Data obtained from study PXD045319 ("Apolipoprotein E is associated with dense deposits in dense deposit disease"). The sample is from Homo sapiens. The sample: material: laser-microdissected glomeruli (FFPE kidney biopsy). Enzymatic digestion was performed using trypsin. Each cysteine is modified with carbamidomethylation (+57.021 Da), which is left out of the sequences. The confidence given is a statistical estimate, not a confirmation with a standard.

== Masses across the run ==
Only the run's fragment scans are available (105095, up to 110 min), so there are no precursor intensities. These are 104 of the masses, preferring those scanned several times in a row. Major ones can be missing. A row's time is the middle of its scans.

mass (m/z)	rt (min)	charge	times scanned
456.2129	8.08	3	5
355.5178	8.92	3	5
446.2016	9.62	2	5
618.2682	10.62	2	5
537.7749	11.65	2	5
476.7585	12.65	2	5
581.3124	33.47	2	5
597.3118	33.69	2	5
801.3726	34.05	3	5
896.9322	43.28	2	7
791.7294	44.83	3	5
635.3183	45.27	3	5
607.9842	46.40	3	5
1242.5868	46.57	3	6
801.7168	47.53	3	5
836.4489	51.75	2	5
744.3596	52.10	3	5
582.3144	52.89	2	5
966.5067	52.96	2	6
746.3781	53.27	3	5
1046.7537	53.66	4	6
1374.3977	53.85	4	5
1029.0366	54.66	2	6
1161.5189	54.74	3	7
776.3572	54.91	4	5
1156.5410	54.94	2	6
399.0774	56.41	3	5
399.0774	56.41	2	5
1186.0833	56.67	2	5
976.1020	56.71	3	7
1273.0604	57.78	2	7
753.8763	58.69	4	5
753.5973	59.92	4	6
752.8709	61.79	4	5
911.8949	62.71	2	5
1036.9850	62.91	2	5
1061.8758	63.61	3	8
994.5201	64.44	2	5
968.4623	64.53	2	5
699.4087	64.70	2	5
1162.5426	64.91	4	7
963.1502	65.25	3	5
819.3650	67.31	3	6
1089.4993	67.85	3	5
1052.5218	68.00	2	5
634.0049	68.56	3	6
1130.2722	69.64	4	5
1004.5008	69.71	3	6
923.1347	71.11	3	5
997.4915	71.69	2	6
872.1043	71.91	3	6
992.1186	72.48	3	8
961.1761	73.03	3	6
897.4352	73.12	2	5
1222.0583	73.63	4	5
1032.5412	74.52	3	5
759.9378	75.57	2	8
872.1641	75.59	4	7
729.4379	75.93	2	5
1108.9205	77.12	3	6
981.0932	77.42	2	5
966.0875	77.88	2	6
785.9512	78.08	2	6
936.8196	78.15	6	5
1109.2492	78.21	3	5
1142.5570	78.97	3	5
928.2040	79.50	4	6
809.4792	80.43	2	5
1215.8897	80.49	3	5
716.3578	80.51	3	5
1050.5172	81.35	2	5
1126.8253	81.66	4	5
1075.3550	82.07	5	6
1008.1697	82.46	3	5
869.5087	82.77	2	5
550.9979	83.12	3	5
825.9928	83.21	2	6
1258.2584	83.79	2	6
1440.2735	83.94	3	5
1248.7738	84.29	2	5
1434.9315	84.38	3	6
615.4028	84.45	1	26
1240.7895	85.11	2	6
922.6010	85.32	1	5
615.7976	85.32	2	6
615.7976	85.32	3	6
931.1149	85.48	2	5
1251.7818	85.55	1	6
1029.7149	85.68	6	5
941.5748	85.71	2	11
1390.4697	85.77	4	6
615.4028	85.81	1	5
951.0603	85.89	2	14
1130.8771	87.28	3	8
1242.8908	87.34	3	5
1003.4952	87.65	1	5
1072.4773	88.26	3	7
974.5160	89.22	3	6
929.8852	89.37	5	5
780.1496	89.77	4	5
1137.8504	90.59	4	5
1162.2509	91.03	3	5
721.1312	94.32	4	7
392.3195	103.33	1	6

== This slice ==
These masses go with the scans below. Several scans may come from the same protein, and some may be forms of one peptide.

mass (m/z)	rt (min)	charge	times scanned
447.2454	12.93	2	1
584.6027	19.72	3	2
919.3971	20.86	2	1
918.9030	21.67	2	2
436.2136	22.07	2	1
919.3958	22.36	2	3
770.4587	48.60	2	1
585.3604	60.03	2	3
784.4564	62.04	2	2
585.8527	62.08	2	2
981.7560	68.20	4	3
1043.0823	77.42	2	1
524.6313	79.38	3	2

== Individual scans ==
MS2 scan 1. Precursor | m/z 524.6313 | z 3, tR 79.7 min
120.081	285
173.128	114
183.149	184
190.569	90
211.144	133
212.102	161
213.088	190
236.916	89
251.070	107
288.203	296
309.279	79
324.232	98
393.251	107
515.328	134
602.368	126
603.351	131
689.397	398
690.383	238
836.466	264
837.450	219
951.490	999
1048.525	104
Peak labels: 288.20 (y2) | 515.33 (y4) | 602.37 (y5) | 689.40 (y6) | 836.47 (y7) | 951.49 (y8) | 1048.53 (y9) | 393.25 (b4-H2O) | 173.13 (a2) | 183.15 (LP-CO internal) | 211.14 (LP internal) | 213.09 (PN[+0.9840] internal) | 120.08 (immonium F)
Candidate: ISLPLPN[+0.9840]FSSLNLR (prob. 35%); else ISLPLPNFSSLN[+0.9840]LR (prob. 5%)
Localization is not certain.

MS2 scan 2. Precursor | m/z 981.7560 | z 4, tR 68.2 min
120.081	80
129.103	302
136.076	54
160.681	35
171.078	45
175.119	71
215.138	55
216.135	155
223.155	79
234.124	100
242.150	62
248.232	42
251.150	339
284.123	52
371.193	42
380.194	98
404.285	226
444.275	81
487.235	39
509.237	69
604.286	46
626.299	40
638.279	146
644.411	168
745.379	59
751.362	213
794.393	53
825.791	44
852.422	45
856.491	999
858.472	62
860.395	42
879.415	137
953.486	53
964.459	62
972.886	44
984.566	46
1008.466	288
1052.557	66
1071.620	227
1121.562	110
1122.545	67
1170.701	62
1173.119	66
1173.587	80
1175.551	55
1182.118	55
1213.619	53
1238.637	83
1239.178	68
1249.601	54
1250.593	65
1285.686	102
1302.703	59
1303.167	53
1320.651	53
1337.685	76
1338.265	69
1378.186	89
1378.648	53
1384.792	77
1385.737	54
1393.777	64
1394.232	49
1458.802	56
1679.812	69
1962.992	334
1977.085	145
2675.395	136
Peak labels: 175.12 (y1) | 644.41 (y6) | 856.49 (y8) | 1071.62 (y10) | 1170.70 (y11) | 1384.79 (y13) | 1977.09 (y18) | 1182.12 (y21^2) | 1238.64 (y22^2) | 1302.70 (y23^2) | 2675.40 (y24) | 1458.80 (y26^2) | 953.49 (y33^4) | 251.15 (b2) | 380.19 (b3) | 509.24 (b4) | 638.28 (b5) | 751.36 (b6) | 879.42 (b7) | 1008.47 (b8) | 1121.56 (b9) | 1249.60 (b10) | 1320.65 (b11) | 1173.12 (y21-H2O^2) | 1173.59 (y21-NH3^2) | 223.16 (a2) | 215.14 (LT internal) | 216.14 (SK internal) | 242.15 (IQ internal) | 371.19 (EIQ internal)
Candidate: LHEEEIQELQAQIQ[+0.9840]EQHVQIDVDVSKPDLTAALR (prob. 40%); else LHEEEIQELQAQIQEQ[+0.9840]HVQIDVDVSKPDLTAALR (prob. 30%); else LHEEEIQELQAQIQEQHVQ[+0.9840]IDVDVSKPDLTAALR (prob. 20%)
Localization is not certain.

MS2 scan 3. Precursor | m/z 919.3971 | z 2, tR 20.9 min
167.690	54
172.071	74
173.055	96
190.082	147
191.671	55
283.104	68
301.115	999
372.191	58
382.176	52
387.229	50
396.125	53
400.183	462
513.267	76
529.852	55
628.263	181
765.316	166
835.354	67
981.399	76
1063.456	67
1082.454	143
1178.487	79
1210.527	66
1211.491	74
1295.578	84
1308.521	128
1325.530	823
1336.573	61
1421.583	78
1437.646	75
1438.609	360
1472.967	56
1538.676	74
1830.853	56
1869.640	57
Peak labels: 628.26 (y5) | 765.32 (y6) | 981.40 (y8) | 1082.45 (y9) | 1211.49 (y10) | 1325.53 (y11) | 1438.61 (y12) | 173.06 (b2) | 301.12 (b3) | 400.18 (b4) | 513.27 (b5) | 1210.53 (b11) | 1308.52 (y11-NH3) | 1421.58 (y12-NH3) | 283.10 (b3-H2O) | 382.18 (b4-H2O) | 372.19 (a4)
Candidate: DGQVINETSQ[+0.9840]HHDDLE (prob. 95%)

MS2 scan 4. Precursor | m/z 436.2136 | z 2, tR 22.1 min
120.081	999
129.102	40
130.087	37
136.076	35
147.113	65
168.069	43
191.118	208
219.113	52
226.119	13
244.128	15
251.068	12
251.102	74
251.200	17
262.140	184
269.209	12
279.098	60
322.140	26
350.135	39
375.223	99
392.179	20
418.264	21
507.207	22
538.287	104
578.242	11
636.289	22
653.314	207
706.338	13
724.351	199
Peak labels: 147.11 (y1) | 262.14 (y2) | 375.22 (y3) | 538.29 (y4) | 653.31 (y5) | 724.35 (y6) | 219.11 (b2) | 129.10 (y1-H2O) | 130.09 (y1-NH3) | 244.13 (y2-H2O) | 636.29 (y5-NH3) | 706.34 (y6-H2O) | 191.12 (a2) | 251.10 (N[+0.9840]Y-CO internal) | 279.10 (N[+0.9840]Y internal) | 350.14 (AN[+0.9840]Y internal) | 392.18 (N[+0.9840]YI internal) | 507.21 (N[+0.9840]YID internal) | 120.08 (immonium F) | 136.08 (immonium Y)
Candidate: FAN[+0.9840]YIDK (prob. 99%)

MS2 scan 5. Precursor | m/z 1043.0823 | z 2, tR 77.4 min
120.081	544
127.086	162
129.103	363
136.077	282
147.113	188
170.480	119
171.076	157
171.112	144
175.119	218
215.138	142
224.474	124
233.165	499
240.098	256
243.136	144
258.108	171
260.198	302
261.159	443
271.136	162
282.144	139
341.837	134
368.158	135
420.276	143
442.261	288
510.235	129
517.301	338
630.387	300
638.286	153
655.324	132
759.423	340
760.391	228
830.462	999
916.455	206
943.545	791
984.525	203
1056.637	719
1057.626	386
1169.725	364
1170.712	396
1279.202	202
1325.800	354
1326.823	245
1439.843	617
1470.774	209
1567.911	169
Peak labels: 147.11 (y1) | 260.20 (y2) | 517.30 (y4) | 630.39 (y5) | 759.42 (y6) | 830.46 (y7) | 943.55 (y8) | 1056.64 (y9) | 1169.73 (y10) | 1325.80 (y11) | 1439.84 (y12) | 1567.91 (y13) | 261.16 (b2) | 916.46 (b7) | 129.10 (y1-H2O) | 233.17 (a2) | 215.14 (LE-CO internal) | 240.10 (EQ-H2O internal) | 243.14 (LE internal) | 258.11 (EQ internal) | 120.08 (immonium F)
Candidate: FLEQQNK[+27.9949]ILLAELEQLK (prob. 90%)

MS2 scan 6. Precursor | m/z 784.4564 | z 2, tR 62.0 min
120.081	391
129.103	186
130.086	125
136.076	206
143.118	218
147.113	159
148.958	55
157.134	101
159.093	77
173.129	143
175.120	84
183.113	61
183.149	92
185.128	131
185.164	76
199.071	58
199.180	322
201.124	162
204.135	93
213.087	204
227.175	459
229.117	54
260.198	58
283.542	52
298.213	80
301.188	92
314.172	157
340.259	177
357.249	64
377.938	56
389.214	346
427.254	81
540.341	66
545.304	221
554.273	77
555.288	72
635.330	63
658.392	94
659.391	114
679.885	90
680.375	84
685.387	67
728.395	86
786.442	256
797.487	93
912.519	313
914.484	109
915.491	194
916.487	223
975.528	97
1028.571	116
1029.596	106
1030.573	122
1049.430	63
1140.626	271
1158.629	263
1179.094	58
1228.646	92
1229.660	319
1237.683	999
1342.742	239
Peak labels: 147.11 (y1) | 204.14 (y2) | 389.21 (y4) | 545.30 (y5) | 658.39 (y6) | 786.44 (y7) | 915.49 (y8) | 1028.57 (y9) | 1228.65 (y11) | 227.18 (b2) | 340.26 (b3) | 540.34 (b5) | 129.10 (y1-H2O) | 130.09 (y1-NH3) | 199.18 (a2) | 298.21 (LLA internal) | 314.17 (LAE internal) | 427.25 (LLAE internal) | 916.49 (y8 M+1)
Candidate: ILLAELEQLK[+27.9949]GQGK (prob. 90%)

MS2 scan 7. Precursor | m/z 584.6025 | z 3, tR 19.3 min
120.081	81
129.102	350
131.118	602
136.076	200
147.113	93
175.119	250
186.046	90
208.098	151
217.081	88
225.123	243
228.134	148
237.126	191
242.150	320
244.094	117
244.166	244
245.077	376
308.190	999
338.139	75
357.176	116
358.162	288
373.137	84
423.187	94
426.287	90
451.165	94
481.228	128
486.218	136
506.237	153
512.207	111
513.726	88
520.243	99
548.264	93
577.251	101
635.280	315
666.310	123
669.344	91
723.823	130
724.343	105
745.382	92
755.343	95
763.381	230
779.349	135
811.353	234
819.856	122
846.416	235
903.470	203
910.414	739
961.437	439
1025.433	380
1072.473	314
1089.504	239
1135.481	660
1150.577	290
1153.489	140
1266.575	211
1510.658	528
Peak labels: 175.12 (y1) | 506.24 (y4) | 635.28 (y5) | 763.38 (y6) | 910.41 (y7) | 1025.43 (y8) | 1153.49 (y9) | 577.25 (y9^2) | 1266.58 (y10) | 1510.66 (y12) | 819.86 (y13^2) | 242.15 (b2) | 357.18 (b3) | 486.22 (b4) | 846.42 (y7-CH4SO) | 961.44 (y8-CH4SO) | 1089.50 (y9-CH4SO) | 1135.48 (y9-H2O) | 225.12 (b2-NH3) | 358.16 (DEI internal) | 373.14 (QDE internal)
Candidate: LQDEIQN[+0.9840]M[+15.9949]KEEMAR (prob. 95%)

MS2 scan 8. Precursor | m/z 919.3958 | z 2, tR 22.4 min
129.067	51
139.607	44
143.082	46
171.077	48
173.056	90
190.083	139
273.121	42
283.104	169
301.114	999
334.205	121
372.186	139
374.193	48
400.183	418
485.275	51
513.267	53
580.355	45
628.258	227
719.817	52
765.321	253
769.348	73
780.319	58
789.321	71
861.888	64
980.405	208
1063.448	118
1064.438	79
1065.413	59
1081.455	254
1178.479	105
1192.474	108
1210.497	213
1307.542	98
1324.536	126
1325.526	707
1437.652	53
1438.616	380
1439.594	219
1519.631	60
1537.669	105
The same precursor as scan 3, but 2 min later. A modification may sit on another residue here, which would move the fragments between the two sites. Shared peaks include scan 3's b2, b3, b4, b5, y5, y6, y11 and y12.
Peak labels: 628.26 (y5) | 765.32 (y6) | 980.41 (y8) | 1081.46 (y9) | 1210.50 (y10) | 1325.53 (y11) | 1438.62 (y12) | 719.82 (y12^2) | 1537.67 (y13) | 769.35 (y13^2) | 861.89 (y15^2) | 173.06 (b2) | 301.11 (b3) | 400.18 (b4) | 513.27 (b5) | 789.32 (b14^2) | 1063.45 (y9-H2O) | 1064.44 (y9-NH3) | 1192.47 (y10-H2O) | 283.10 (b3-H2O) | 780.32 (b14-H2O^2) | 273.12 (a3) | 372.19 (a4) | 485.28 (a5)
Candidate: DGQVIN[+0.9840]ETSQHHDDLE (prob. 99%)

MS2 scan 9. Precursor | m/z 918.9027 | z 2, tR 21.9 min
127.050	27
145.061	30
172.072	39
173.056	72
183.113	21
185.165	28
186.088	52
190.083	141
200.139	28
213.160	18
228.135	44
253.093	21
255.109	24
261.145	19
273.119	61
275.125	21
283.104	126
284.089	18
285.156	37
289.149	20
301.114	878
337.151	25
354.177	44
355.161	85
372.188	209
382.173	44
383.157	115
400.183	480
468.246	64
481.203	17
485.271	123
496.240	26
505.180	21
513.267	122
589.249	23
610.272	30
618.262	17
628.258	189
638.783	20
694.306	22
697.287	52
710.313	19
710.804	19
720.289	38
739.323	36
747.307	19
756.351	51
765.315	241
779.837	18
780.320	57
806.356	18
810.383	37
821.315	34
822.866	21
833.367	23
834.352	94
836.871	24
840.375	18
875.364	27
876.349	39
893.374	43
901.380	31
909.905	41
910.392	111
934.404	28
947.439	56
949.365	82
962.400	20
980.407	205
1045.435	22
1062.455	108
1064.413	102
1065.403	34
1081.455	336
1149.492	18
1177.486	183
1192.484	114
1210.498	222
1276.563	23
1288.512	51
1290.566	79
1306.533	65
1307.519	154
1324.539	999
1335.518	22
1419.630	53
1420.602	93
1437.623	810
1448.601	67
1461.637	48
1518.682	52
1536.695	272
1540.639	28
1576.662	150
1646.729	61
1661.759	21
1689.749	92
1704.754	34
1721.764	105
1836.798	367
Against scan 8, the neutral mass is about 0.99 Da lighter. Shared peaks include that scan's b3, b4, b5, y5, y6, y8, y9 and y10. Shifted by that mass: that scan's y11 to 1324.54, y12 to 1437.62, y13 to 1536.70.
Peak labels: 261.15 (y2) | 628.26 (y5) | 765.32 (y6) | 893.37 (y7) | 980.41 (y8) | 1081.46 (y9) | 1210.50 (y10) | 1324.54 (y11) | 1437.62 (y12) | 1536.70 (y13) | 1721.76 (y15) | 173.06 (b2) | 301.11 (b3) | 400.18 (b4) | 513.27 (b5) | 756.35 (b7) | 1461.64 (b13) | 1576.66 (b14) | 1689.75 (b15) | 747.31 (y6-H2O) | 875.36 (y7-H2O) | 876.35 (y7-NH3) | 962.40 (y8-H2O) | 1192.48 (y10-H2O) | 1306.53 (y11-H2O) | 1307.52 (y11-NH3) | 1420.60 (y12-NH3) | 710.31 (y12-H2O^2) | 710.80 (y12-NH3^2) | 1518.68 (y13-H2O) | 1646.73 (y14-H2O) | 1704.75 (y15-NH3) | 283.10 (b3-H2O) | 284.09 (b3-NH3) | 382.17 (b4-H2O) | 383.16 (b4-NH3) | 496.24 (b5-NH3) | 739.32 (b7-NH3) | 840.38 (b8-NH3) | 779.84 (b14-H2O^2) | 780.32 (b14-NH3^2) | 836.87 (b15-NH3^2) | 145.06 (a2) | 273.12 (a3) | 372.19 (a4) | 485.27 (a5) | 1661.76 (a15) | 909.91 (precursor-H2O^2) | 910.39 (precursor-NH3^2) | 1836.80 (precursor) | 185.17 (VI-CO internal) | 186.09 (GQ internal) | 200.14 (QV-CO internal) | 213.16 (VI internal) | 228.14 (QV internal) | 253.09 (HD internal) | 275.13 (HH internal) | 285.16 (GQV internal) | 481.20 (HDDL internal) | 505.18 (HHDD internal)
Candidate: DGQVINETSQHHDDLE (prob. 99%)

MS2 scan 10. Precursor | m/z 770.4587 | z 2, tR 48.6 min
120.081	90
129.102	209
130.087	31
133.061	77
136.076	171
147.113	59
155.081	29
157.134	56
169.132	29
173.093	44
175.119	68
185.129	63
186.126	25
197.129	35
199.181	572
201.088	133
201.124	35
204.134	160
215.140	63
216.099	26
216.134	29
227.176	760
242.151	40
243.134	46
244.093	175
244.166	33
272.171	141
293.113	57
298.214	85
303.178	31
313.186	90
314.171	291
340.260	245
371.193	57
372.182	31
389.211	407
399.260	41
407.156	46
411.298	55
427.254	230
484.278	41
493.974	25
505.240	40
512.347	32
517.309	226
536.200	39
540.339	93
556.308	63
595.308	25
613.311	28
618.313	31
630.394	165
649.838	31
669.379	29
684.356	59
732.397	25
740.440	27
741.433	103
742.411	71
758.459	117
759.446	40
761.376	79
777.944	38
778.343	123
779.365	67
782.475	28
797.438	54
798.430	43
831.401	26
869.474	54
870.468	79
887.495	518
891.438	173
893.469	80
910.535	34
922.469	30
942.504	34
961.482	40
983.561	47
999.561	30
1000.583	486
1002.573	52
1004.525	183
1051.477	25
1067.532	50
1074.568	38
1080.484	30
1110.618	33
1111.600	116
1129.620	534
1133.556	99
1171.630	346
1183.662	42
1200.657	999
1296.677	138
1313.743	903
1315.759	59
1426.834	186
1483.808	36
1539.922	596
Compared with scan 6, this peptide measures about 28.00 Da lighter. The peaks in common include that scan's b2, b3, b5, y1, y2 and y4. Shifted by that mass: that scan's y5 to 517.31, y6 to 630.39, y7 to 758.46, y8 to 887.50, y9 to 1000.58.
Peak labels: 147.11 (y1) | 204.13 (y2) | 389.21 (y4) | 517.31 (y5) | 630.39 (y6) | 758.46 (y7) | 887.50 (y8) | 1000.58 (y9) | 1129.62 (y10) | 1200.66 (y11) | 1313.74 (y12) | 1426.83 (y13) | 227.18 (b2) | 340.26 (b3) | 411.30 (b4) | 540.34 (b5) | 129.10 (y1-H2O) | 130.09 (y1-NH3) | 186.13 (y2-H2O) | 741.43 (y7-NH3) | 870.47 (y8-NH3) | 983.56 (y9-NH3) | 556.31 (y10-H2O^2) | 199.18 (a2) | 512.35 (a5) | 157.13 (LA-CO internal) | 173.09 (AE-CO internal) | 185.13 (LA internal) | 201.09 (AE internal) | 215.14 (EL-CO internal) | 242.15 (QL internal) | 243.13 (EL internal) | 298.21 (LLA internal) | 314.17 (LAE internal) | 371.19 (LEQ internal) | 427.25 (LLAE internal) | 484.28 (LEQL internal)
Candidate: ILLAELEQLKGQGK (prob. 99%)
Probably mixed in: DQYELLCLDNTR, 2+, precursor 770.36. Ions: 175.12 (y1) | 244.09 (b2) | 407.16 (b3) | 505.24 (y4) | 536.20 (b4) | 891.44 (y7) | 1004.53 (y8) | 1133.56 (y9)

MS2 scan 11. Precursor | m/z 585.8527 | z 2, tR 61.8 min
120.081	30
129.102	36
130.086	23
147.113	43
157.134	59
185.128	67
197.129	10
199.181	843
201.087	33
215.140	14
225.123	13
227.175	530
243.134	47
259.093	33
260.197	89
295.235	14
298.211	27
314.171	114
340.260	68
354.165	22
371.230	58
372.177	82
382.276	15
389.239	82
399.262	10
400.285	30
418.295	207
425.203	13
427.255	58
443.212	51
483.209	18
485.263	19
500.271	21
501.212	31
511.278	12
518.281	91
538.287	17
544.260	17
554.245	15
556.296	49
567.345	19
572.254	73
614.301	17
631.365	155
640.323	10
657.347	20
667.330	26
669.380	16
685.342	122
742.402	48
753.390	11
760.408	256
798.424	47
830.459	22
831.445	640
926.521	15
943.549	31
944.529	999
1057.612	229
Against scan 10, this peptide measures about 369.21 Da lighter. Shared peaks include that scan's b2, b3 and y1. Shifted by that mass: scan 10's y7 to 389.24 (y3 here), y8 to 518.28 (y4 here), y9 to 631.37 (y5 here), y10 to 760.41 (y6 here), y11 to 831.45 (y7 here).
Peak labels: 147.11 (y1) | 260.20 (y2) | 389.24 (y3) | 518.28 (y4) | 631.37 (y5) | 760.41 (y6) | 831.45 (y7) | 944.53 (y8) | 1057.61 (y9) | 227.18 (b2) | 340.26 (b3) | 129.10 (y1-H2O) | 130.09 (y1-NH3) | 371.23 (y3-H2O) | 500.27 (y4-H2O) | 742.40 (y6-H2O) | 926.52 (y8-H2O) | 199.18 (a2) | 157.13 (LA-CO internal) | 185.13 (LA internal) | 201.09 (AE internal) | 215.14 (EL-CO internal) | 225.12 (EL-H2O internal) | 243.13 (EL internal) | 259.09 (EQ[+0.9840] internal) | 298.21 (LLA internal) | 314.17 (LAE internal) | 354.17 (ELE-H2O internal) | 372.18 (ELE internal) | 427.26 (LLAE internal) | 443.21 (AELE internal) | 485.26 (LEQ[+0.9840]L internal)
Candidate: ILLAELEQ[+0.9840]LK (prob. 99%)

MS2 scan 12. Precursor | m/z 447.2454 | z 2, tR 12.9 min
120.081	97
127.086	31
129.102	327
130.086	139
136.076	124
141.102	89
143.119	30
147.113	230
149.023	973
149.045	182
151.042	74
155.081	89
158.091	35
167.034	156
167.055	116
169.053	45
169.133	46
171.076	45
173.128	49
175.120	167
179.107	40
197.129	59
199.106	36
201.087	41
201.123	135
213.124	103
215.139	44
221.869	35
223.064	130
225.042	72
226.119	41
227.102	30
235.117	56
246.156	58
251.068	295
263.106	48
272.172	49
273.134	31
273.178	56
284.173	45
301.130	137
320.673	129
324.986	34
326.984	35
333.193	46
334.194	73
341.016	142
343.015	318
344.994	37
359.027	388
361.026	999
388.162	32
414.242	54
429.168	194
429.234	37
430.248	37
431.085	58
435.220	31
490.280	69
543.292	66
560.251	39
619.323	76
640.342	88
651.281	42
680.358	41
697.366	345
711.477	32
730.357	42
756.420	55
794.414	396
Peak labels: 175.12 (y1) | 272.17 (y2) | 414.24 (y4) | 543.29 (y5) | 640.34 (y6) | 320.67 (y6^2) | 697.37 (y7) | 794.41 (y8) | 197.13 (b2) | 158.09 (y1-NH3) | 333.19 (b4-H2O) | 169.13 (a2)
Candidate: VPGPEAAPR (prob. 99%)

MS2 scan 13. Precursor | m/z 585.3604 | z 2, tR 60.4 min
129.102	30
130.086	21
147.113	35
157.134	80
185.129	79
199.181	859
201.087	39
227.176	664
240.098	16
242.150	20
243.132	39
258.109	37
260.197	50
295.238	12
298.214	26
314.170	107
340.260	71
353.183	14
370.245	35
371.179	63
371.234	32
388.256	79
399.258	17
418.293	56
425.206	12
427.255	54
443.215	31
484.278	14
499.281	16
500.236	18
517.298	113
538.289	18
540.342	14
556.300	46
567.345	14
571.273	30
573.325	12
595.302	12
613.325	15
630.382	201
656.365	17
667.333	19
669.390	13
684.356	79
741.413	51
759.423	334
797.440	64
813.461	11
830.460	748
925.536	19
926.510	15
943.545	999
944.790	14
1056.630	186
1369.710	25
Relative to scan 11, the neutral mass is about 0.98 Da lighter. The peaks in common include that scan's b2, b3, y1 and y2. Shifted by that mass: that scan's y3 to 388.26, y4 to 517.30, y5 to 630.38, y6 to 759.42, y7 to 830.46.
Peak labels: 147.11 (y1) | 260.20 (y2) | 388.26 (y3) | 517.30 (y4) | 630.38 (y5) | 759.42 (y6) | 830.46 (y7) | 943.55 (y8) | 1056.63 (y9) | 227.18 (b2) | 340.26 (b3) | 540.34 (b5) | 129.10 (y1-H2O) | 130.09 (y1-NH3) | 370.25 (y3-H2O) | 741.41 (y6-H2O) | 925.54 (y8-H2O) | 199.18 (a2) | 157.13 (LA-CO internal) | 185.13 (LA internal) | 201.09 (AE internal) | 240.10 (EQ-H2O internal) | 242.15 (QL internal) | 243.13 (EL internal) | 258.11 (EQ internal) | 298.21 (LLA internal) | 314.17 (LAE internal) | 427.26 (LLAE internal) | 443.22 (AELE internal) | 484.28 (LEQL internal) | 500.24 (ELEQ internal)
Candidate: ILLAELEQLK (prob. 99%)

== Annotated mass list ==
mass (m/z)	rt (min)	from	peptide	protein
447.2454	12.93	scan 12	VPGPEAAPR	PAXX
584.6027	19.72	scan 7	LQDEIQN[+0.9840]M[+15.9949]KEEMAR	VIM
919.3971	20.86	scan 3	DGQVINETSQ[+0.9840]HHDDLE	VIM
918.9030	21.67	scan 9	DGQVINETSQHHDDLE	VIM
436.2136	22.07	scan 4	FAN[+0.9840]YIDK	VIM
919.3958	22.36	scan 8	DGQVIN[+0.9840]ETSQHHDDLE	VIM
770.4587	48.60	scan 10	ILLAELEQLKGQGK	VIM
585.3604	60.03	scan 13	ILLAELEQLK	VIM
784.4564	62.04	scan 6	ILLAELEQLK[+27.9949]GQGK	VIM
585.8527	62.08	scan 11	ILLAELEQ[+0.9840]LK	VIM
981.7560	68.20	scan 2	LHEEEIQELQAQIQ[+0.9840]EQHVQIDVDVSKPDLTAALR (site uncertain)	VIM
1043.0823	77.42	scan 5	FLEQQNK[+27.9949]ILLAELEQLK	VIM
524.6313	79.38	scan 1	ISLPLPN[+0.9840]FSSLNLR (only a guess)	VIM, if the peptide is right

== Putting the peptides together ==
- Scans 2, 3, 4, 5, 6, 7, 8, 9, 10, 11 and 13: 7 peptides of Vimentin (VIM, P08670). These scans cover residues 114-120, 123-143, 237-270, 365-378 and 451-466 of its 466 residues. Scan 1 may belong here too.